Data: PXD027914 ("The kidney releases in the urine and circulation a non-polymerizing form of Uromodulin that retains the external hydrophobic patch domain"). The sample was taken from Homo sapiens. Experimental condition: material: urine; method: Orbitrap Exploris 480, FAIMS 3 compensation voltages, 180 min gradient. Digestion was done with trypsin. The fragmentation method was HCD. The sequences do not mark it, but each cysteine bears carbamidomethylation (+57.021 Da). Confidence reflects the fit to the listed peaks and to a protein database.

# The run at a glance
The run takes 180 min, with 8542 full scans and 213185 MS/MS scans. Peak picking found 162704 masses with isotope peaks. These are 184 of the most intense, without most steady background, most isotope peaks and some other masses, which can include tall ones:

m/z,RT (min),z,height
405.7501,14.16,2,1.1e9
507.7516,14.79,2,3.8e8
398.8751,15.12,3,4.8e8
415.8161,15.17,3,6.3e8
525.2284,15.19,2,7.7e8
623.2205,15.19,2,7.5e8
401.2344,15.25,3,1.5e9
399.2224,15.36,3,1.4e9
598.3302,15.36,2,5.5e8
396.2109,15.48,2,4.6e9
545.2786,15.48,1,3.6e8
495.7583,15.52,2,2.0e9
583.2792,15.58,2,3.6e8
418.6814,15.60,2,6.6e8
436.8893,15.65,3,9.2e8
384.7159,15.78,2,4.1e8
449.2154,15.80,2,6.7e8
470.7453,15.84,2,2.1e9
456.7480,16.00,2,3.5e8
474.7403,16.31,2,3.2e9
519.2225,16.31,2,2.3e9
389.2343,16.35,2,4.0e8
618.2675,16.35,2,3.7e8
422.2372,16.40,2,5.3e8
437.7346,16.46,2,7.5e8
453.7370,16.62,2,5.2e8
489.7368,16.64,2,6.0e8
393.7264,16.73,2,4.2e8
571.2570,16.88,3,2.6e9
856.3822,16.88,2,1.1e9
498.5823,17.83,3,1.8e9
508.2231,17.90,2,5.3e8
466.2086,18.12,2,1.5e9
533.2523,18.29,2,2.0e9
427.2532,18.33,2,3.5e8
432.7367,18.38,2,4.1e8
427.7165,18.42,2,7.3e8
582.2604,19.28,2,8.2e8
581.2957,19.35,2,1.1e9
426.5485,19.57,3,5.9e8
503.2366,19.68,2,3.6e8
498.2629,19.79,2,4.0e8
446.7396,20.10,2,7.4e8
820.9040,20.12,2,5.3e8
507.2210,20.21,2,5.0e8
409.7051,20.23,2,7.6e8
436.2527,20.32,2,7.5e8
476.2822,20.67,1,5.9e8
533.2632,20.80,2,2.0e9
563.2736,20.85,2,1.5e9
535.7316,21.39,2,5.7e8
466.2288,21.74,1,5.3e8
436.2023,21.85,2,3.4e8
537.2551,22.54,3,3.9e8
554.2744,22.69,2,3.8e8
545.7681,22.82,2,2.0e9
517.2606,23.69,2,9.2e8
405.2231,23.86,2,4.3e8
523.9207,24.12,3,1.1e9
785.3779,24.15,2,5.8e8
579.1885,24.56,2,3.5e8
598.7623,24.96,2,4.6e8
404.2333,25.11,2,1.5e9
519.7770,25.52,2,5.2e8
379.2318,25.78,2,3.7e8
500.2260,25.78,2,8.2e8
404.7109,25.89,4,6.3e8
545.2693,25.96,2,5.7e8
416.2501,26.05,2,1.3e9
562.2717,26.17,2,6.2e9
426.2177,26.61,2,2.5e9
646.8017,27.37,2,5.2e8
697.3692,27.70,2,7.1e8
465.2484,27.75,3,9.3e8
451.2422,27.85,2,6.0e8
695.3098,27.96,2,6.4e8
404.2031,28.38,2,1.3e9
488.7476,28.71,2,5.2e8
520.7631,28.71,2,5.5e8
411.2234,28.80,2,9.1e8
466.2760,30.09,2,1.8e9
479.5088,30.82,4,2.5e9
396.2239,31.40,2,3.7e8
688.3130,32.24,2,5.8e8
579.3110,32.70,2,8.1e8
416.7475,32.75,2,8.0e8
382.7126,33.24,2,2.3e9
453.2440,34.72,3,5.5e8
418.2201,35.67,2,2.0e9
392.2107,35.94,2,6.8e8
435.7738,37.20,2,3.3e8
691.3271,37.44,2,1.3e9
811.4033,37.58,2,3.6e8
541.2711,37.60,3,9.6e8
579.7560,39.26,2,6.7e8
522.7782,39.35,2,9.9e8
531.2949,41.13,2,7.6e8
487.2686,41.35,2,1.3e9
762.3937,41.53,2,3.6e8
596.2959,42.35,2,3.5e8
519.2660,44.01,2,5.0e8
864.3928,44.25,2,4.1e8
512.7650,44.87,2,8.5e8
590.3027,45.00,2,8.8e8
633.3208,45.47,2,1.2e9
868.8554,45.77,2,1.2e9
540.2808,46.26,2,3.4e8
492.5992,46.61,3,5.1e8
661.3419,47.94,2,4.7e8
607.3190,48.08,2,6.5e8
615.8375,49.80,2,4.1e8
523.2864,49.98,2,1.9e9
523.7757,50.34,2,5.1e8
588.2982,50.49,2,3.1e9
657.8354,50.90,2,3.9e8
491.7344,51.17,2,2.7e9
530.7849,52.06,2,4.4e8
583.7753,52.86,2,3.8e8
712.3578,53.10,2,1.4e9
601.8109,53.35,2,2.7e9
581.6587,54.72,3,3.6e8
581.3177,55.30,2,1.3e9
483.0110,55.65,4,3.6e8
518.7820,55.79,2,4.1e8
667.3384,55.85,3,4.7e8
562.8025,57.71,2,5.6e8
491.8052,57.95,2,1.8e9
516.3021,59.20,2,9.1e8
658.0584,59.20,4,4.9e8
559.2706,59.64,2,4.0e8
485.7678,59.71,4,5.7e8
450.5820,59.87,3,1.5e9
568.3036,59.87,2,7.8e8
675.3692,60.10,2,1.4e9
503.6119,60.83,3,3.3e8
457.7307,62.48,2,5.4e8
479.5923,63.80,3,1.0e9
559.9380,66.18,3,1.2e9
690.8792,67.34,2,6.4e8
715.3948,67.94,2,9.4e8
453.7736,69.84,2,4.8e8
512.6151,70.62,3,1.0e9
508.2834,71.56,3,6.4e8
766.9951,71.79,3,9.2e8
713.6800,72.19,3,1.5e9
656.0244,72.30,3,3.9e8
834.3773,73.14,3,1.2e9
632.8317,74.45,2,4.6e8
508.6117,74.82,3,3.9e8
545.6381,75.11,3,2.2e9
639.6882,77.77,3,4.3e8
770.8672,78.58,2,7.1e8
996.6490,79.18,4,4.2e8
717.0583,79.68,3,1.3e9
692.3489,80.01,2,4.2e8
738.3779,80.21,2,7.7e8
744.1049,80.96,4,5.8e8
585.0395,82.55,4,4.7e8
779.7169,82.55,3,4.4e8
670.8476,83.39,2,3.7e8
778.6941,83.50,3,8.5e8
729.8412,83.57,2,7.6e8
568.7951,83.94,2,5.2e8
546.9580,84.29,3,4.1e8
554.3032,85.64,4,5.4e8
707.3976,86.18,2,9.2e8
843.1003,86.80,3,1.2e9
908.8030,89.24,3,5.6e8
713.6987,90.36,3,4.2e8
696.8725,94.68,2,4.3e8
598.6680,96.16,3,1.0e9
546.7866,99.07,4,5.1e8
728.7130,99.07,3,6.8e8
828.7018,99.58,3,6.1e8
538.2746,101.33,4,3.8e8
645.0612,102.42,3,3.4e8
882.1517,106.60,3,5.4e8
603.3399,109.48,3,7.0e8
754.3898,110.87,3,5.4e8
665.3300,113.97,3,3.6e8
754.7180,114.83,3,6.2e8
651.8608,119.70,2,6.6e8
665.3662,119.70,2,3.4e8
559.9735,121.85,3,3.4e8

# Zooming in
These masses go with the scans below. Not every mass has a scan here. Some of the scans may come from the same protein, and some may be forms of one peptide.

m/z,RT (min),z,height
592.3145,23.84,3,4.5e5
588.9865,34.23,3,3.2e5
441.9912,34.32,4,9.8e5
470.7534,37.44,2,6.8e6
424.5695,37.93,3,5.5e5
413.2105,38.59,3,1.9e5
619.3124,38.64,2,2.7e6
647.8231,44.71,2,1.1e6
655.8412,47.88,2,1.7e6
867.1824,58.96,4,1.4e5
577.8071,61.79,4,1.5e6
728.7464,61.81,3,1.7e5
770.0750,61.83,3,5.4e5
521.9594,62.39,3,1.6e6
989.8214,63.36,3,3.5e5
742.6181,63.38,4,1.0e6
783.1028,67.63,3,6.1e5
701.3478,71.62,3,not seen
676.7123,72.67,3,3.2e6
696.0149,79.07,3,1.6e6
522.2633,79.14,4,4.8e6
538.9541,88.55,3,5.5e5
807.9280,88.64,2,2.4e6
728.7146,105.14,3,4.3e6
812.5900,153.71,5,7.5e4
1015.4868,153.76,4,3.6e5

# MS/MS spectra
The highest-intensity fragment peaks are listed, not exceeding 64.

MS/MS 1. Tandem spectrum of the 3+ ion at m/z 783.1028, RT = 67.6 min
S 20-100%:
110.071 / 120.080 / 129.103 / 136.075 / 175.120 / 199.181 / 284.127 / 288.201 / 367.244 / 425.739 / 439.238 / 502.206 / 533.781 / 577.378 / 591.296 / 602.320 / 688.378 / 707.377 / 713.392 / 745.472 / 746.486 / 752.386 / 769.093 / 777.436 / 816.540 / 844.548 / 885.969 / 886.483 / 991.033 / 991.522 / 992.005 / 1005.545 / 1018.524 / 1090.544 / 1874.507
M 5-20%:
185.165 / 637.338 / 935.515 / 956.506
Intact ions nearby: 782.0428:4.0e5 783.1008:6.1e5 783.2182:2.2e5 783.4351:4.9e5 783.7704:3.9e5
Annotated peaks: 175.120: y1, 439.238: y7^2, 752.386: y13^2, 885.969: y16^2, 991.033: y18^2, 367.244: b3, 577.378: b5, 745.472: b7, 844.548: b8, 1005.545: b19^2, 591.296: y4-NH3, 1090.544: y9-NH3, 602.320: y10-NH3^2, 777.436: prec-NH3^3, 284.127: internal PGE, 136.075: imm(Y)
Best match: LPRPLPAVPGELTEATPNRYR
Assignment confidence: 90%
Other contenders: -
From: Alpha-N-acetylglucosaminidase (NAGLU, P54802)

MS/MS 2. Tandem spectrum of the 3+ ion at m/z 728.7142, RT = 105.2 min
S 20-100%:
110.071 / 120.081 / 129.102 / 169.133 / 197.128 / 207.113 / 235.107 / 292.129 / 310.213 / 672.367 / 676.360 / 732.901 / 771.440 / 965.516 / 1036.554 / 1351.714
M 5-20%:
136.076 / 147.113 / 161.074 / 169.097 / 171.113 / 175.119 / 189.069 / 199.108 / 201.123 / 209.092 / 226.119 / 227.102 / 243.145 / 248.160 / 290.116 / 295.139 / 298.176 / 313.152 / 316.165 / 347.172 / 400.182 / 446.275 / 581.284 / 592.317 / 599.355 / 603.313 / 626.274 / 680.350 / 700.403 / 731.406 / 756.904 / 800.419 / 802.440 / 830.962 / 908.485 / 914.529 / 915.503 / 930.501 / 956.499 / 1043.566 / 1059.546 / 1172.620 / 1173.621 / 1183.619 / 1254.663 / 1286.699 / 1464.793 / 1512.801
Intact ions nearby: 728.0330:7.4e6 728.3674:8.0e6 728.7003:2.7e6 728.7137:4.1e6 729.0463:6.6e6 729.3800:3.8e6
Annotated peaks: 175.119: y1, 446.275: y4, 672.367: y6, 771.440: y7, 965.516: y9, 1036.554: y10, 1183.619: y11, 592.317: y11^2, 1254.663: y12, 1351.714: y13, 676.360: y13^2, 1464.793: y14, 732.901: y14^2, 830.962: y16^2, 235.107: b2, 292.129: b3, 207.113: a2, 161.074: internal GM-CO, 169.097: internal PA, 169.133: internal PV-CO, 171.113: internal AV, 189.069: internal GM, 197.128: internal PV, 199.108: internal TP, 201.123: internal VT, 209.092: internal PE-H2O, 227.102: internal PE, 290.116: internal GMT, 298.176: internal TPV, 310.213: internal PVL, 316.165: internal PAF, 347.172: internal AFAG, 581.284: internal PAFAGH, 110.071: imm(H), 120.081: imm(F)
Best match: SFGMTPVLPAFAGHVPEAVTR
Assignment confidence: 99%
Other contenders: -
From: Alpha-N-acetylglucosaminidase (NAGLU, P54802)

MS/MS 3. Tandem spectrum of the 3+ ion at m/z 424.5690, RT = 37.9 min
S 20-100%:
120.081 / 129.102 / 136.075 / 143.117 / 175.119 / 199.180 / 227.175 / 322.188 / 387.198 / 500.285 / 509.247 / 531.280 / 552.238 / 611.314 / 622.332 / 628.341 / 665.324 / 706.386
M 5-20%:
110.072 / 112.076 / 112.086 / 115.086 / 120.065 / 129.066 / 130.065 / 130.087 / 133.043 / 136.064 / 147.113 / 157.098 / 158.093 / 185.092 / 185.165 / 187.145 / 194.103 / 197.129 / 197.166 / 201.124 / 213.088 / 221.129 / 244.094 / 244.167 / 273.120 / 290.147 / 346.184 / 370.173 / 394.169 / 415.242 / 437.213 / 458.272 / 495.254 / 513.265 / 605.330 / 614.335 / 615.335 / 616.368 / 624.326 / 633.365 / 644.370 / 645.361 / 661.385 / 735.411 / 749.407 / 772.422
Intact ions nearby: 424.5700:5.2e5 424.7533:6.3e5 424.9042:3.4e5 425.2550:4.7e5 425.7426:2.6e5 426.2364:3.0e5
Annotated peaks: 175.119: y1, 290.147: y2, 387.198: y3, 194.103: y3^2, 500.285: y4, 628.341: y5, 531.280: b5, 644.370: b6, 772.422: b7, 158.093: y1-NH3, 273.120: y2-NH3, 370.173: y3-NH3, 611.314: y5-NH3, 513.265: b5-H2O, 616.368: a6, 112.086: imm(R-NH3)
Best match: KIN[Deamidated]SSLQLPDR
Assignment confidence: 95%
Other contenders: -
From: Semaphorin-4B (SEMA4B, Q9NPR2)

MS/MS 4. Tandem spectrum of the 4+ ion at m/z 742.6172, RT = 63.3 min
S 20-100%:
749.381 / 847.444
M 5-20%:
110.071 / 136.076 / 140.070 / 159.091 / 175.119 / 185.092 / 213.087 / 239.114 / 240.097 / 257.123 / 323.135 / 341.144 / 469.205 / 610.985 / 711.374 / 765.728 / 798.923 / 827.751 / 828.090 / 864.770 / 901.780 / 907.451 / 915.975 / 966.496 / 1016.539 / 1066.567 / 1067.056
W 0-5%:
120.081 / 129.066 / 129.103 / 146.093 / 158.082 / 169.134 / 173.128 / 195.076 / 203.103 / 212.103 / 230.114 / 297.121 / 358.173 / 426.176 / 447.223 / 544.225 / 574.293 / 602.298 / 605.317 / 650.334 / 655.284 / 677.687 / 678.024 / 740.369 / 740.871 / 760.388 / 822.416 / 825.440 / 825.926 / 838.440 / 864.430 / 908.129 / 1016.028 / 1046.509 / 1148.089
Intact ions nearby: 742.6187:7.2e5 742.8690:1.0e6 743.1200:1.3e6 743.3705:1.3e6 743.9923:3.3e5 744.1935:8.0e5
Annotated peaks: 175.119: y1, 1046.509: y10, 650.334: y12^2, 749.381: y14^2, 798.923: y15^2, 847.444: y16^2, 915.975: y17^2, 610.985: y17^3, 966.496: y18^2, 1016.028: y19^2, 677.687: y19^3, 1066.567: y20^2, 711.374: y20^3, 1148.089: y21^2, 765.728: y21^3, 827.751: y22^3, 740.871: y14-NH3^2, 838.440: y16-H2O^2, 907.451: y17-NH3^2, 213.087: b2-H2O, 341.144: b3-H2O, 469.205: b4-H2O, 655.284: b5-H2O, 203.103: a2, 129.066: internal GA, 212.103: internal TQ-H2O, 230.114: internal TQ, 239.114: internal TH, 257.123: internal QQ, 358.173: internal TQQ, 110.071: imm(H), 136.076: imm(Y), 159.091: imm(W), 678.024: y19^3 13C, 828.090: y22^3 13C
Best match: ETQQWYTVTHPVPTPRPGACITNSAR
Assignment confidence: 99%
Other contenders: -
From: Semaphorin-4B (SEMA4B, Q9NPR2)

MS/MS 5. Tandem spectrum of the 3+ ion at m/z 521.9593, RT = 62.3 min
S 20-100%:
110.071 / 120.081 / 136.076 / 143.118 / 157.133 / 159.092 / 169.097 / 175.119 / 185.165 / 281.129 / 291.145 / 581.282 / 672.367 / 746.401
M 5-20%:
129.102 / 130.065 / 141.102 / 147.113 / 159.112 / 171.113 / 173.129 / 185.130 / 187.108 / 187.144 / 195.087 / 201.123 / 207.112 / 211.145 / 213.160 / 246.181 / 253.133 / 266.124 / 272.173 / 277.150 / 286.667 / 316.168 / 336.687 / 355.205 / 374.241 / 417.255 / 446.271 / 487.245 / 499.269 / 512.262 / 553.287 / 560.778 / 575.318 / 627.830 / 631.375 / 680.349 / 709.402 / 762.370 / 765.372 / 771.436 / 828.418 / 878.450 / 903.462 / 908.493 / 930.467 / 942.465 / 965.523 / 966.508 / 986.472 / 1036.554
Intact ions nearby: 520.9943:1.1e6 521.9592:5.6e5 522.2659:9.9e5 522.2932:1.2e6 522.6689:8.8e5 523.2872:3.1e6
Against scan 2, this peptide measures about 620.26 Da lighter. Shared peaks include scan 2's y1, y4, y6, y7, y9 and y10.
Annotated peaks: 175.119: y1, 446.271: y4, 575.318: y5, 672.367: y6, 336.687: y6^2, 771.436: y7, 908.493: y8, 965.523: y9, 1036.554: y10, 627.830: y12^2, 213.160: b2, 185.165: a2, 141.102: internal PA-CO, 143.118: internal AV-CO, 169.097: internal PA, 171.113: internal AV, 173.129: internal VT-CO, 195.087: internal GH, 201.123: internal VT, 211.145: internal LP, 266.124: internal AGH, 316.168: internal PAF, 581.282: internal PAFAGH, 110.071: imm(H), 120.081: imm(F)
Best match: VLPAFAGHVPEAVTR
Assignment confidence: 99%
Other contenders: -
From: Alpha-N-acetylglucosaminidase (NAGLU, P54802)

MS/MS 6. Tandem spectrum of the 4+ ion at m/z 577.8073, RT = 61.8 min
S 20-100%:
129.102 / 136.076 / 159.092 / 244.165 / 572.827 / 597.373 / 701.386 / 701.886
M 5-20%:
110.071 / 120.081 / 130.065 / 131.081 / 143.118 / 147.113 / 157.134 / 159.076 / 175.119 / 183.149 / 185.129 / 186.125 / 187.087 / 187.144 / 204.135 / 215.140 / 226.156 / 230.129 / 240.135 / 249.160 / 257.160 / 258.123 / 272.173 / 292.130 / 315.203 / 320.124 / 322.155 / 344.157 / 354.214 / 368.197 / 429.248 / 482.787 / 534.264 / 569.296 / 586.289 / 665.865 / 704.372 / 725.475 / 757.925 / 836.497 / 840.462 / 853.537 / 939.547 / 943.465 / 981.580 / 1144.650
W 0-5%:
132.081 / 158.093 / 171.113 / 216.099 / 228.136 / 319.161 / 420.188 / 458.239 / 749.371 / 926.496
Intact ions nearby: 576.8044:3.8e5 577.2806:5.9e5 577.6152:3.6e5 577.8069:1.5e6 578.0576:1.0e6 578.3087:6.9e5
Annotated peaks: 147.113: y1, 244.165: y2, 315.203: y3, 597.373: y6, 725.475: y7, 853.537: y8, 981.580: y9, 1144.650: y10, 572.827: y10^2, 665.865: y11^2, 701.386: y12^2, 757.925: y13^2, 926.496: y16^2, 159.076: b2, 344.157: b4, 129.102: y1-H2O, 226.156: y2-H2O, 836.497: y8-NH3, 482.787: y9-NH3^2, 131.081: a2, 143.118: internal GI-CO, 157.134: internal LA-CO, 171.113: internal GI, 185.129: internal LA, 186.125: internal GK, 216.099: internal SQ, 230.129: internal AW-CO, 257.160: internal QK, 258.123: internal AW, 292.130: internal YQ, 354.214: internal QKP, 420.188: internal YQQ, 136.076: imm(Y), 159.092: imm(W), 701.886: y12^2 13C
Best match: ASQGISSYLAWYQQKPGKAPK
Assignment confidence: 99%
Other contenders: -
From: Immunoglobulin kappa variable 1-8 (IGKV1-8, A0A0C4DH67) (or a close relative)

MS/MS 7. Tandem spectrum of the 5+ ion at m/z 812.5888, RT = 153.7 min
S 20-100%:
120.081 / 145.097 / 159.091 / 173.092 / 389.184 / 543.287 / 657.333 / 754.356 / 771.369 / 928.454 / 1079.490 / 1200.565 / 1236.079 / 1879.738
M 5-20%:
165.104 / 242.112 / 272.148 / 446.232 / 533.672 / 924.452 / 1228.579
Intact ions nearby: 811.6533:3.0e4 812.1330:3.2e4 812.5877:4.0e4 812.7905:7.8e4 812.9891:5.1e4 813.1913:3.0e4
Annotated peaks: 446.232: y4, 543.287: y5, 272.148: y5^2, 657.333: y7, 771.369: y8, 173.092: b2, 754.356: y8-NH3, 924.452: y10-NH3, 242.112: b3-H2O, 389.184: b4-H2O, 145.097: a2, 120.081: imm(F), 159.091: imm(W)
Best match: TASFQGQPFIWCMLHNFGGNHGLFGALEAVNGGPEAAR
Assignment confidence: 60%
Other contenders: -
From: Alpha-N-acetylglucosaminidase (NAGLU, P54802), if the peptide is right

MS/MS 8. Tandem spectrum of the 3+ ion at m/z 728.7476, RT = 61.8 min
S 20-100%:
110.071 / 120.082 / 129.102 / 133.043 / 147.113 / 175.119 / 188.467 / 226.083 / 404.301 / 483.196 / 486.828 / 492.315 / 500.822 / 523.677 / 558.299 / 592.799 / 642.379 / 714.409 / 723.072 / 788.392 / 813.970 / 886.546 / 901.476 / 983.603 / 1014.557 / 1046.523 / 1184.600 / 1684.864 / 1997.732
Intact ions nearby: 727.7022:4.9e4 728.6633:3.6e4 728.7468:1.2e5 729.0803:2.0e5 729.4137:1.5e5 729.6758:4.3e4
Annotated peaks: 175.119: y1, 558.299: y5, 788.392: y7, 901.476: y8, 1184.600: y11, 592.799: y11^2, 1014.557: y19^2, 500.822: b9^2, 642.379: b12^2, 813.970: b15^2, 983.603: b9-NH3, 492.315: b9-NH3^2, 723.072: prec-NH3^3
Best match: RLPRPLPAVPGELTEATPNR
Assignment confidence: 90%
Other contenders: -
From: Alpha-N-acetylglucosaminidase (NAGLU, P54802)

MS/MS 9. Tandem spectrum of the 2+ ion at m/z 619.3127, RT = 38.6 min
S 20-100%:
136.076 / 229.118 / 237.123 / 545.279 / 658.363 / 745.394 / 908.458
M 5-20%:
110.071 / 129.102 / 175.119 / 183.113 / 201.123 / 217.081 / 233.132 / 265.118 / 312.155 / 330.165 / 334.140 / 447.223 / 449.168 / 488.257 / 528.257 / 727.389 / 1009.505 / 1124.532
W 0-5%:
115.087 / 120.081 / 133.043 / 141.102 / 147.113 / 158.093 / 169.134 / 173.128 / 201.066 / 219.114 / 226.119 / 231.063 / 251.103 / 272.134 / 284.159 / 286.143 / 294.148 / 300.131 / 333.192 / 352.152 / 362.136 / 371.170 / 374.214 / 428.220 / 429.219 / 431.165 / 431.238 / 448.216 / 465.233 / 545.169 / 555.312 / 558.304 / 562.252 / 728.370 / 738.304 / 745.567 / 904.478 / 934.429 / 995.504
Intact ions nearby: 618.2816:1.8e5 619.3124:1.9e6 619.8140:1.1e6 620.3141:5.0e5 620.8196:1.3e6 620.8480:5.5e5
Annotated peaks: 175.119: y1, 374.214: y4, 431.238: y5, 488.257: y6, 545.279: y7, 658.363: y8, 745.394: y9, 908.458: y10, 1009.505: y11, 1124.532: y12, 229.118: b2, 330.165: b3, 158.093: y1-NH3, 528.257: y7-NH3, 727.389: y9-H2O, 728.370: y9-NH3, 312.155: b3-H2O, 562.252: b5-H2O, 201.123: a2, 217.081: internal DT, 237.123: internal TY-CO, 251.103: internal YS, 265.118: internal TY, 334.140: internal TYS-H2O, 352.152: internal TYS, 465.233: internal TYSL, 136.076: imm(Y)
Best match: LDTYSLGGGGAAR
Assignment confidence: 99%
Other contenders: -
From: Alpha-N-acetylglucosaminidase (NAGLU, P54802)

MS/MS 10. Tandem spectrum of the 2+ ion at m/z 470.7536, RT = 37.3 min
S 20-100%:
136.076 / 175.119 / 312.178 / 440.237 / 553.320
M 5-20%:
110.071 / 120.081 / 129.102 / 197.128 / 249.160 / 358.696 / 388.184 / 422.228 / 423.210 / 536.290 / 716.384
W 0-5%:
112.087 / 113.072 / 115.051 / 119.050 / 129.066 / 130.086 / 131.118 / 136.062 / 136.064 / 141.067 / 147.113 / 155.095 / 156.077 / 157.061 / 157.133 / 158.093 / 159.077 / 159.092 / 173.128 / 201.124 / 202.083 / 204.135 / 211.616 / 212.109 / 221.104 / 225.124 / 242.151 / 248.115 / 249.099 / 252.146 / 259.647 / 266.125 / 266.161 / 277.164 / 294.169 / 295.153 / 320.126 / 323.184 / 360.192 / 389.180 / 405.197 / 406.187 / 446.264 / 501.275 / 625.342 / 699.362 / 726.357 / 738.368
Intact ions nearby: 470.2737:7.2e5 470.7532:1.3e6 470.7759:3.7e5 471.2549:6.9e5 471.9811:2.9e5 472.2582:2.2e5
Annotated peaks: 175.119: y1, 312.178: y2, 440.237: y3, 553.320: y4, 277.164: y4^2, 716.384: y5, 358.696: y5^2, 225.124: b2, 388.184: b3, 501.275: b4, 158.093: y1-NH3, 294.169: y2-H2O, 295.153: y2-NH3, 422.228: y3-H2O, 423.210: y3-NH3, 536.290: y4-NH3, 699.362: y5-NH3, 197.128: a2, 360.192: a3, 242.151: internal LQ, 266.125: internal QH, 110.071: imm(H), 112.087: imm(R-NH3), 136.076: imm(Y)
Best match: [Gln->pyro-Glu]-QLYLQHR
Assignment confidence: 99%
Other contenders: -
From: Alpha-N-acetylglucosaminidase (NAGLU, P54802)

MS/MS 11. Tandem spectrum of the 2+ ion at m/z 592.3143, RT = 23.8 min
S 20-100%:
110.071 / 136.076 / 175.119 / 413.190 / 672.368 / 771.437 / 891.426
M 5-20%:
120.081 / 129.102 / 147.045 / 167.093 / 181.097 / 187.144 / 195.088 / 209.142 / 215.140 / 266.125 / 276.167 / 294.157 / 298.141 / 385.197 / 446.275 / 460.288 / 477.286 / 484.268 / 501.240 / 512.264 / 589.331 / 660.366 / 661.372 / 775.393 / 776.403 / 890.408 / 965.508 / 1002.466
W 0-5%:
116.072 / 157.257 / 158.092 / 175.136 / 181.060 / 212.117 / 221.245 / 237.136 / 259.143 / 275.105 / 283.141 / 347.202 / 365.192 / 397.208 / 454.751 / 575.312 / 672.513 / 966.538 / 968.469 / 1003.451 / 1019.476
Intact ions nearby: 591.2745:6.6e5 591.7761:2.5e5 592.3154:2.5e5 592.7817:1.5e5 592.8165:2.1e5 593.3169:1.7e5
Compared with scan 5, this peptide measures about 380.24 Da lighter. Shared peaks include scan 5's y1, y4, y5, y6, y7 and y9.
Annotated peaks: 175.119: y1, 276.167: y2, 446.275: y4, 575.312: y5, 672.368: y6, 771.437: y7, 454.751: y8^2, 965.508: y9, 413.190: b4, 512.264: b5, 158.092: y1-NH3, 259.143: y2-NH3, 385.197: a4, 484.268: a5, 266.125: internal AGH, 294.157: internal GHV, 298.141: internal PEA, 365.192: internal AGHV, 397.208: internal VPEA, 110.071: imm(H), 120.081: imm(F)
Best match: FAGHVPEAVTR
Assignment confidence: 99%
Other contenders: -
From: Alpha-N-acetylglucosaminidase (NAGLU, P54802)

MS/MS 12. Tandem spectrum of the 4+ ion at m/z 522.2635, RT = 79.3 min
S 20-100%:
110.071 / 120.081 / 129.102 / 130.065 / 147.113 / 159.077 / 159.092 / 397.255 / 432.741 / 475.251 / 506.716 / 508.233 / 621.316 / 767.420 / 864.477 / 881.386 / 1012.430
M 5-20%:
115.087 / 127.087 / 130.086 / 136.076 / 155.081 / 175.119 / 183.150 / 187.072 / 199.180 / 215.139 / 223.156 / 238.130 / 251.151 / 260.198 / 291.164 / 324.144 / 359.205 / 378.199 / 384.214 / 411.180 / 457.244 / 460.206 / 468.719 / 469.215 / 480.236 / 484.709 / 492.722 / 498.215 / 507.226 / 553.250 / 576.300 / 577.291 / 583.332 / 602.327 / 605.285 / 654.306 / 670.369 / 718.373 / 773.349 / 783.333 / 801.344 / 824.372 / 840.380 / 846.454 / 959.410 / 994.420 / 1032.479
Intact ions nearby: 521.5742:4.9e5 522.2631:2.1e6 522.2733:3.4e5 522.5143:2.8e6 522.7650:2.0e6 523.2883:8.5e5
Annotated peaks: 147.113: y1, 260.198: y2, 397.255: y3, 583.332: y4, 670.369: y5, 767.420: y6, 384.214: y6^2, 864.477: y7, 432.741: y7^2, 475.251: y16^4, 553.250: b5, 654.306: b6, 840.380: b7, 1012.430: b9, 506.716: b9^2, 129.102: y1-H2O, 130.086: y1-NH3, 846.454: y7-H2O, 994.420: b9-H2O, 498.215: b9-NH3^2, 127.087: internal GP-CO, 155.081: internal GP, 223.156: internal LH-CO, 251.151: internal LH, 324.144: internal WH, 411.180: internal SWH, 508.233: internal PSWH, 605.285: internal PPSWH, 621.316: internal PSWHI, 110.071: imm(H), 159.092: imm(W)
Best match: MGNLHTWDGPLPPSWHIK
Assignment confidence: 99%
Other contenders: -
From: Alpha-N-acetylglucosaminidase (NAGLU, P54802)

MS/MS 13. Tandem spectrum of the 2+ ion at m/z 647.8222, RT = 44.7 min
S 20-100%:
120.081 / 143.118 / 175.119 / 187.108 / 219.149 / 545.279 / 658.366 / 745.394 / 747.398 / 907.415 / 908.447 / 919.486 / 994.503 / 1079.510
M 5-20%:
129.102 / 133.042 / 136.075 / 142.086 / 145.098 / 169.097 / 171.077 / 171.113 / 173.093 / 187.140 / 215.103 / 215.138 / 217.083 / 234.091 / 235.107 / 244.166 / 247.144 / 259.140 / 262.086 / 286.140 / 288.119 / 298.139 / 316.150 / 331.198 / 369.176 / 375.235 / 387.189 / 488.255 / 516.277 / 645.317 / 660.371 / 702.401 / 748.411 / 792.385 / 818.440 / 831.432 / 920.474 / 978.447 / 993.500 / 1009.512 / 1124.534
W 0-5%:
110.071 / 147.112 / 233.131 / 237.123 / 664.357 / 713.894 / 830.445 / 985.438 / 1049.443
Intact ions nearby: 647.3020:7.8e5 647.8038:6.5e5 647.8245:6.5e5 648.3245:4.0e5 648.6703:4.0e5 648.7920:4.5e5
Relative to scan 9, this peptide measures about 57.02 Da heavier. The peaks in common include scan 9's y1, y6, y7, y8, y9, y10, y11 and y12. Moved by the same mass: that scan's b2 to 286.140 (b3 here), b3 to 387.189 (b4 here).
Annotated peaks: 175.119: y1, 488.255: y6, 545.279: y7, 658.366: y8, 745.394: y9, 908.447: y10, 1009.512: y11, 1124.534: y12, 171.113: b2, 286.140: b3, 387.189: b4, 978.447: b11, 369.176: b4-H2O, 143.118: a2, 136.075: imm(Y)
Best match: GLDTYSLGGGGAAR
Assignment confidence: 99%
Other contenders: -
From: Alpha-N-acetylglucosaminidase (NAGLU, P54802)

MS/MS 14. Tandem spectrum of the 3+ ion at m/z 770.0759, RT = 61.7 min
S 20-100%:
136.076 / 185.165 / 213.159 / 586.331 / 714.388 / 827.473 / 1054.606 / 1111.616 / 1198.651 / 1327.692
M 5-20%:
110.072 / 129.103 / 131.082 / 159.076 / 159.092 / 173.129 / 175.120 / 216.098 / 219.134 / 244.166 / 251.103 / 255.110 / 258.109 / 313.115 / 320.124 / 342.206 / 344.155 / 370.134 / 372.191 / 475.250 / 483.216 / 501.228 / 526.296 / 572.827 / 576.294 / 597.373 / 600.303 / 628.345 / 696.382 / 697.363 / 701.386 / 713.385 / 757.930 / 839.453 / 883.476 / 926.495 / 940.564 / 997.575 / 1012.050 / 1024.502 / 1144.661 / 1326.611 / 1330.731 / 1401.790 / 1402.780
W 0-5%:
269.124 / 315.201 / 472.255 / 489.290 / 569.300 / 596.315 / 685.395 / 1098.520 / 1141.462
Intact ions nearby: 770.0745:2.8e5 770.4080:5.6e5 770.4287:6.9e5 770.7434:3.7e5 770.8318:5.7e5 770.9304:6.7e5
The same neutral mass as scan 6, at another charge and at about the same time. Recurring here: scan 6's y2, y3, y6, y10, y10^2, y12^2, y13^2 and y16^2.
Annotated peaks: 244.166: y2, 315.201: y3, 597.373: y6, 1144.661: y10, 572.827: y10^2, 1330.731: y11, 701.386: y12^2, 757.930: y13^2, 839.453: y14^2, 926.495: y16^2, 159.076: b2, 344.155: b4, 129.103: y1-H2O, 269.124: b3-H2O, 1024.502: b19-NH3^2, 131.082: a2, 136.076: imm(Y), 159.092: imm(W)
Best match: ASQGISSYLAWYQQKPGKAPK
Assignment confidence: 99%
Other contenders: -
From: Immunoglobulin kappa variable 1-8 (IGKV1-8, A0A0C4DH67) (or a close relative)

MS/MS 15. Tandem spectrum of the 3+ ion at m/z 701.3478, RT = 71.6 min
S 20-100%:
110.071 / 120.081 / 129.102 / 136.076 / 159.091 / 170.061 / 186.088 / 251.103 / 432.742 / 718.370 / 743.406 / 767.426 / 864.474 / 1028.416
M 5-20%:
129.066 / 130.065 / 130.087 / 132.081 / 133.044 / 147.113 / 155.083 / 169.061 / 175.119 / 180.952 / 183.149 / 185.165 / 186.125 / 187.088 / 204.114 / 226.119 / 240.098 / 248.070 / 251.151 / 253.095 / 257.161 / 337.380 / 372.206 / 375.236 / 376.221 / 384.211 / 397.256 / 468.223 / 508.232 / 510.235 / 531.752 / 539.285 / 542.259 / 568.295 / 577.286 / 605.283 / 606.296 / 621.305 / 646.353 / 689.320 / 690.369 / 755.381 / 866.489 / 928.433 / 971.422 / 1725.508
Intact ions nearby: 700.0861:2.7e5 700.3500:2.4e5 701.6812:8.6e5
Relative to scan 12, this peptide measures about 16.00 Da heavier. The peaks in common include scan 12's y1, y3, y6, y6^2, y7 and y7^2. Moved by the same mass: that scan's b9 to 1028.416.
Annotated peaks: 147.113: y1, 397.256: y3, 767.426: y6, 384.211: y6^2, 864.474: y7, 432.742: y7^2, 971.422: b8, 1028.416: b9, 129.102: y1-H2O, 130.087: y1-NH3, 606.296: b6-CH4SO, 468.223: internal PPSW, 508.232: internal PSWH, 605.283: internal PPSWH, 718.370: internal PPSWHI, 110.071: imm(H), 159.091: imm(W)
Best match: M[Oxidation]GNLHTWDGPLPPSWHIK
Assignment confidence: 90%
Other contenders: -
From: Alpha-N-acetylglucosaminidase (NAGLU, P54802)

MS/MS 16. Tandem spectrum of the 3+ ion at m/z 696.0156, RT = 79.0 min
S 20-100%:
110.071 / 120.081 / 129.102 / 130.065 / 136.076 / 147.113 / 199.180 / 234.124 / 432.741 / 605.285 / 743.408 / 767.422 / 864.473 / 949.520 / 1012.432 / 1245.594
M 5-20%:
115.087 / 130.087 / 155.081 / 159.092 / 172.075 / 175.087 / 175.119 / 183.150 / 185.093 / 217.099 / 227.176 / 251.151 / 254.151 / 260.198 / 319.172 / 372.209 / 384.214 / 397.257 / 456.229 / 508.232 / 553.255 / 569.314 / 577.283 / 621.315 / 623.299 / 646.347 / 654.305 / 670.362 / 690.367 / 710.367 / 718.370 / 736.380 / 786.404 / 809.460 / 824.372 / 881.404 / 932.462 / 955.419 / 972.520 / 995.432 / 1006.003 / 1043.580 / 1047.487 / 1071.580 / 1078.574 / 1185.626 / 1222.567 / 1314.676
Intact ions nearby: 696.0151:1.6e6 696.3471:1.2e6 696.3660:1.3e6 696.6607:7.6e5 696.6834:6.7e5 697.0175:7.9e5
Same neutral mass as scan 12, at another charge and at about the same time. The peaks in common include that scan's y1, y2, y3, y5, y6, y6^2, y7 and y7^2.
Annotated peaks: 147.113: y1, 260.198: y2, 397.257: y3, 670.362: y5, 767.422: y6, 384.214: y6^2, 864.473: y7, 432.741: y7^2, 553.255: b5, 654.305: b6, 955.419: b8, 1012.432: b9, 1222.567: b11, 129.102: y1-H2O, 130.087: y1-NH3, 508.232: internal PSWH, 605.285: internal PPSWH, 621.315: internal PSWHI, 718.370: internal PPSWHI, 110.071: imm(H), 159.092: imm(W)
Best match: MGNLHTWDGPLPPSWHIK
Assignment confidence: 99%
Other contenders: -
From: Alpha-N-acetylglucosaminidase (NAGLU, P54802)

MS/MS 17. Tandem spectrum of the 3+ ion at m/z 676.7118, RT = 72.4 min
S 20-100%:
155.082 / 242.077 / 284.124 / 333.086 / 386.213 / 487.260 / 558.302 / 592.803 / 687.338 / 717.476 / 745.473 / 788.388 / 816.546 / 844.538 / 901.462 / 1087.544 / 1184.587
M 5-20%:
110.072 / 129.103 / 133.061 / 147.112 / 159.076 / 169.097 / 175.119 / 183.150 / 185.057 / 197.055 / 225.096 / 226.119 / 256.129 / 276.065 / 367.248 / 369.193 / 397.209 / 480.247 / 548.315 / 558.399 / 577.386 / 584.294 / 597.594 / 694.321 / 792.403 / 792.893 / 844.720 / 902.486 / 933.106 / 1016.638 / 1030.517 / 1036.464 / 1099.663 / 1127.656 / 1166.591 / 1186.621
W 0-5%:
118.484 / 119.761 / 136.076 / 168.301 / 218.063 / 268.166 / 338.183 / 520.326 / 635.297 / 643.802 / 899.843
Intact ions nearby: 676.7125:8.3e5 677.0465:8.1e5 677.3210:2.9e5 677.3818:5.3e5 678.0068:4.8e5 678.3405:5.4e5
Compared with scan 8, this peptide measures about 156.11 Da lighter. Recurring here: scan 8's y1, y5, y7, y8, y11 and y11^2.
Annotated peaks: 175.119: y1, 386.213: y3, 487.260: y4, 558.302: y5, 687.338: y6, 788.388: y7, 901.462: y8, 1030.517: y9, 1087.544: y10, 1184.587: y11, 592.803: y11^2, 367.248: b3, 577.386: b5, 745.473: b7, 844.538: b8, 1127.656: b11, 369.193: y3-NH3, 1166.591: y11-H2O, 584.294: y11-NH3^2, 183.150: a2, 717.476: a7, 816.546: a8, 1099.663: a11, 155.082: internal PG, 169.097: internal PA, 268.166: internal PAV, 284.124: internal PGE, 397.209: internal PGEL
Best match: LPRPLPAVPGELTEATPNR
Assignment confidence: 99%
Other contenders: -
From: Alpha-N-acetylglucosaminidase (NAGLU, P54802)

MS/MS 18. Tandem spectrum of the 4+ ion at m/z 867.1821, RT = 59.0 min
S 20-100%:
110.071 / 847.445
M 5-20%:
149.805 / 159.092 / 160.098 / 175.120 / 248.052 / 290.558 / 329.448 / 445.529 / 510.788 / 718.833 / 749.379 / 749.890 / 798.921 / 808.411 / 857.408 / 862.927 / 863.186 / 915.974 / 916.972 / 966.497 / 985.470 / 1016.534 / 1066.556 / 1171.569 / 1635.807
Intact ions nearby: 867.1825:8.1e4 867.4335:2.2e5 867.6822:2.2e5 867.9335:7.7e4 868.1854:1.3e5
Relative to scan 4, this peptide measures about 498.26 Da heavier. Shared peaks include scan 4's y1, y14^2, y15^2, y16^2, y17^2, y18^2 and y20^2.
Annotated peaks: 175.120: y1, 749.379: y14^2, 798.921: y15^2, 847.445: y16^2, 915.974: y17^2, 966.497: y18^2, 1066.556: y20^2, 857.408: b7, 985.470: b8, 1171.569: b9, 1635.807: b13, 862.927: prec-NH3^4, 110.071: imm(H), 159.092: imm(W), 863.186: prec-NH3^4 13C
Best match: EVNRETQQWYTVTHPVPTPRPGACITNSAR
Assignment confidence: 90%
Other contenders: -
From: Semaphorin-4B (SEMA4B, Q9NPR2)

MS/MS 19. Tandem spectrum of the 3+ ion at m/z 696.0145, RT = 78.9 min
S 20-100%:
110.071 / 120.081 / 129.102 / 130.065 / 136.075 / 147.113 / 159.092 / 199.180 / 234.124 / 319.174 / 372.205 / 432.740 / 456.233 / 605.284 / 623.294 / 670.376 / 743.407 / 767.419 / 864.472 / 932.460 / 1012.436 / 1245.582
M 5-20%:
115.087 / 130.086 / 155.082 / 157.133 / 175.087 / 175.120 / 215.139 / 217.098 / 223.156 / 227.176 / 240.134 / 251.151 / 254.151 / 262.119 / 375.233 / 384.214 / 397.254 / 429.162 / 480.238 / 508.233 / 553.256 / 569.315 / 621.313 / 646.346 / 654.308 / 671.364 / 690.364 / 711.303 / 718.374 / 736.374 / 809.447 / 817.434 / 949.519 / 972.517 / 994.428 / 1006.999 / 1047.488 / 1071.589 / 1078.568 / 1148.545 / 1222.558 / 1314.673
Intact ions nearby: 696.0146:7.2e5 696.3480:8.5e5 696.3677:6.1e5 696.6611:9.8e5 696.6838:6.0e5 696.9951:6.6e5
Same neutral mass as scan 12, at another charge and at about the same time. Shared peaks include that scan's b9, y1, y3, y5, y6, y6^2, y7 and y7^2.
Annotated peaks: 147.113: y1, 397.254: y3, 670.376: y5, 767.419: y6, 384.214: y6^2, 864.472: y7, 432.740: y7^2, 553.256: b5, 654.308: b6, 1012.436: b9, 1222.558: b11, 129.102: y1-H2O, 130.086: y1-NH3, 994.428: b9-H2O, 508.233: internal PSWH, 605.284: internal PPSWH, 621.313: internal PSWHI, 110.071: imm(H), 159.092: imm(W)
Best match: MGNLHTWDGPLPPSWHIK
Assignment confidence: 90%
Other contenders: -
From: Alpha-N-acetylglucosaminidase (NAGLU, P54802)

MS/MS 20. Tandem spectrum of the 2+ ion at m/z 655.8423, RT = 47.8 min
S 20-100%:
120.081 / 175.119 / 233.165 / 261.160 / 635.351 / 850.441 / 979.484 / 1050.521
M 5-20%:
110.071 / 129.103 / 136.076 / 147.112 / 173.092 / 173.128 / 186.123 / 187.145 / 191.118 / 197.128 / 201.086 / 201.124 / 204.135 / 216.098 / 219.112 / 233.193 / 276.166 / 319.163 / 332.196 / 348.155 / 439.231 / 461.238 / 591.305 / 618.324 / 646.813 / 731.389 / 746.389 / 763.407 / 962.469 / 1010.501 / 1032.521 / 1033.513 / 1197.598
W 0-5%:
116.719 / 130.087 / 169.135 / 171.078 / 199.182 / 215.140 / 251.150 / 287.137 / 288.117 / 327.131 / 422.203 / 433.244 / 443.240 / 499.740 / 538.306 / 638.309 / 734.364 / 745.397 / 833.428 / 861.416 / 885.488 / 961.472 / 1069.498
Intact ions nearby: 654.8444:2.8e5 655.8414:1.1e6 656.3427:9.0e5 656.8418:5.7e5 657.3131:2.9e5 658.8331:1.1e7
Annotated peaks: 175.119: y1, 276.166: y2, 439.231: y3, 635.351: y5, 763.407: y6, 850.441: y7, 979.484: y8, 1050.521: y9, 1197.598: y10, 261.160: b2, 332.196: b3, 461.238: b4, 422.203: y3-NH3, 618.324: y5-NH3, 745.397: y6-H2O, 746.389: y6-NH3, 961.472: y8-H2O, 233.165: a2, 433.244: a4, 169.135: internal PV-CO, 173.092: internal AE-CO, 191.118: internal FA-CO, 197.128: internal PV, 201.086: internal AE, 216.098: internal SQ, 219.112: internal FA, 288.117: internal AES, 348.155: internal FAE, 120.081: imm(F), 136.076: imm(Y)
Best match: LFAESQPVYTR
Assignment confidence: 99%
Other contenders: -
From: Alpha-N-acetylglucosaminidase (NAGLU, P54802)

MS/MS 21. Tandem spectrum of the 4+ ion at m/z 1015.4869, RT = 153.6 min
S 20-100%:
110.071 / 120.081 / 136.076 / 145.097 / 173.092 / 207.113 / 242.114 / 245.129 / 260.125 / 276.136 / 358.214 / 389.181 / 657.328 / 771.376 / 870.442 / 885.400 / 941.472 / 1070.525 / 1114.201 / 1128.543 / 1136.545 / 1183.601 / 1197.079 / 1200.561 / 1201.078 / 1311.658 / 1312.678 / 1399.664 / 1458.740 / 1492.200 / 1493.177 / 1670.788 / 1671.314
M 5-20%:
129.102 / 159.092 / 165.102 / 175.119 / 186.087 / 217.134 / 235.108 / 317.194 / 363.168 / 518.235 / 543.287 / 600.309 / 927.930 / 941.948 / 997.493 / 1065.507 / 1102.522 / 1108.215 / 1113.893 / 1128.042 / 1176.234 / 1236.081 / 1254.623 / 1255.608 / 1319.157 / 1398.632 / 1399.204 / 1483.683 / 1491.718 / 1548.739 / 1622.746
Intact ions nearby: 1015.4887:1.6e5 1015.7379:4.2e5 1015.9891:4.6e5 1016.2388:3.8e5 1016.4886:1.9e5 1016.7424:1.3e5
Annotated peaks: 175.119: y1, 317.194: y3, 543.287: y5, 600.309: y6, 657.328: y7, 771.376: y8, 870.442: y9, 941.472: y10, 1070.525: y11, 1183.601: y12, 1254.623: y13, 1311.658: y14, 1458.740: y15, 997.493: y21^2, 1128.042: y23^2, 1398.632: y27^2, 1491.718: y28^2, 173.092: b2, 260.125: b3, 242.114: b3-H2O, 389.181: b4-H2O, 518.235: b5-NH3, 145.097: a2, 186.087: internal QG, 207.113: internal SF-CO, 217.134: internal PF-CO, 235.108: internal SF, 245.129: internal PF, 276.136: internal FQ, 358.214: internal PFI, 363.168: internal SFQ, 110.071: imm(H), 120.081: imm(F), 159.092: imm(W), 1128.543: y23^2 13C
Best match: TASFQGQPFIWCMLHNFGGNHGLFGALEAVNGGPEAAR
Assignment confidence: 99%
Other contenders: -
From: Alpha-N-acetylglucosaminidase (NAGLU, P54802)

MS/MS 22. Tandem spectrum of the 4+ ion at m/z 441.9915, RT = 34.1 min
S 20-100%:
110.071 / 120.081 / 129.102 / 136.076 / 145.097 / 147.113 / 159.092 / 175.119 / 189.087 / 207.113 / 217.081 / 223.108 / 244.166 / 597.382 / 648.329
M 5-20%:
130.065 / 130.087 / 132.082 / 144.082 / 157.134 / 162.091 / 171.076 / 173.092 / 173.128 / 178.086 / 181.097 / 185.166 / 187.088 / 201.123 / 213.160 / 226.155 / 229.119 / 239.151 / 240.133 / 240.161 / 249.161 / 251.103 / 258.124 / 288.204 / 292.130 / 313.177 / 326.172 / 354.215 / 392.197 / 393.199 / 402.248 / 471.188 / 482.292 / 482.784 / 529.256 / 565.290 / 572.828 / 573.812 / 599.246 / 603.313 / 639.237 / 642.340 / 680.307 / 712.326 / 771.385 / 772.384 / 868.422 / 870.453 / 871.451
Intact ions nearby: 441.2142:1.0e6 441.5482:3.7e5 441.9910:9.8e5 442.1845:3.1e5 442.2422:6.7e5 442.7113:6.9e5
Relative to scan 6, this peptide measures about 543.26 Da lighter. Shared peaks include that scan's y1, y2 and y10^2.
Annotated peaks: 147.113: y1, 244.166: y2, 572.828: y10^2, 251.103: b2, 129.102: y1-H2O, 130.087: y1-NH3, 226.155: y2-H2O, 482.784: y9-NH3^2, 223.108: a2, 354.215: internal QKP, 136.076: imm(Y), 159.092: imm(W)
Best match: SYLAWYQQKPGKAPK
Assignment confidence: 90%
Other contenders: -
From: Immunoglobulin kappa variable 1-8 (IGKV1-8, A0A0C4DH67) (or a close relative)

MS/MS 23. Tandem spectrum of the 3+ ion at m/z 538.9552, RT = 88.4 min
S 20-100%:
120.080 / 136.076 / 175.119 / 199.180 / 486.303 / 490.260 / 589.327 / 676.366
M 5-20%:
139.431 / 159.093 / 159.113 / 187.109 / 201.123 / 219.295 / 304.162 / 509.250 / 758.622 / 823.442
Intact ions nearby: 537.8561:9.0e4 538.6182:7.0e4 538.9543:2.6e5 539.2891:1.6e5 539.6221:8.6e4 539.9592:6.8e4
Annotated peaks: 175.119: y1, 304.162: y2, 490.260: y4, 589.327: y5, 676.366: y6, 823.442: y7, 199.180: a2, 159.113: internal SV-CO, 187.109: internal SV, 120.080: imm(F)
Best match: LLGPGPAADFSVSVER
Assignment confidence: 90%
Other contenders: -
From: Alpha-N-acetylglucosaminidase (NAGLU, P54802)

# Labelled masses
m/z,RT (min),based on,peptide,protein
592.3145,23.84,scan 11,FAGHVPEAVTR,NAGLU
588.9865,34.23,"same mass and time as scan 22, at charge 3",SYLAWYQQKPGKAPK,IGKV1-8 (or a close relative)
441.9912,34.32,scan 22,SYLAWYQQKPGKAPK,IGKV1-8 (or a close relative)
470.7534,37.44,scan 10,[Gln->pyro-Glu]-QLYLQHR,NAGLU
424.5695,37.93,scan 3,KIN[Deamidated]SSLQLPDR,SEMA4B
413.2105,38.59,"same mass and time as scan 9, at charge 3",LDTYSLGGGGAAR,NAGLU
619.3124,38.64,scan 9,LDTYSLGGGGAAR,NAGLU
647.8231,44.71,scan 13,GLDTYSLGGGGAAR,NAGLU
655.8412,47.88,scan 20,LFAESQPVYTR,NAGLU
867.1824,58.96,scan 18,EVNRETQQWYTVTHPVPTPRPGACITNSAR,SEMA4B
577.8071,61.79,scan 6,ASQGISSYLAWYQQKPGKAPK,IGKV1-8 (or a close relative)
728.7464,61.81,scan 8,RLPRPLPAVPGELTEATPNR,NAGLU
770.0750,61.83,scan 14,ASQGISSYLAWYQQKPGKAPK,IGKV1-8 (or a close relative)
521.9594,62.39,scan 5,VLPAFAGHVPEAVTR,NAGLU
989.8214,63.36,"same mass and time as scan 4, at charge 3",ETQQWYTVTHPVPTPRPGACITNSAR,SEMA4B
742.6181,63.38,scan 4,ETQQWYTVTHPVPTPRPGACITNSAR,SEMA4B
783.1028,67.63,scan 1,LPRPLPAVPGELTEATPNRYR,NAGLU
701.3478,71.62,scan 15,M[Oxidation]GNLHTWDGPLPPSWHIK,NAGLU
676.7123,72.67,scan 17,LPRPLPAVPGELTEATPNR,NAGLU
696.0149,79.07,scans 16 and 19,MGNLHTWDGPLPPSWHIK,NAGLU
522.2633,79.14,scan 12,MGNLHTWDGPLPPSWHIK,NAGLU
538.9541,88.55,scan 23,LLGPGPAADFSVSVER,NAGLU
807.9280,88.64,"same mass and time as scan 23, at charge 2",LLGPGPAADFSVSVER,NAGLU
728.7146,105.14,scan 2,SFGMTPVLPAFAGHVPEAVTR,NAGLU
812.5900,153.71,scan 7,TASFQGQPFIWCMLHNFGGNHGLFGALEAVNGGPEAAR (uncertain),"NAGLU, if the peptide is right"
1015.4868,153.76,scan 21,TASFQGQPFIWCMLHNFGGNHGLFGALEAVNGGPEAAR,NAGLU

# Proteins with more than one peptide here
- Scans 1, 2, 5, 8, 9, 10, 11, 12, 13, 15, 16, 17, 19, 20, 21 and 23: 13 peptides of Alpha-N-acetylglucosaminidase (NAGLU, P54802). These scans cover residues 39-54, 61-74, 109-130, 204-228, 235-255 and 383-431 of its 743 residues. Scan 7 may belong here too.
- Scans 3, 4 and 18: 3 peptides of Semaphorin-4B (SEMA4B, Q9NPR2). These scans cover residues 376-405 and 408-418 of its 837 residues.
- Scans 6, 14 and 22: 2 peptides of Immunoglobulin kappa variable 1-8 (IGKV1-8, A0A0C4DH67). These scans cover residues 45-65 of its 115 residues. Each could also come from a close relative.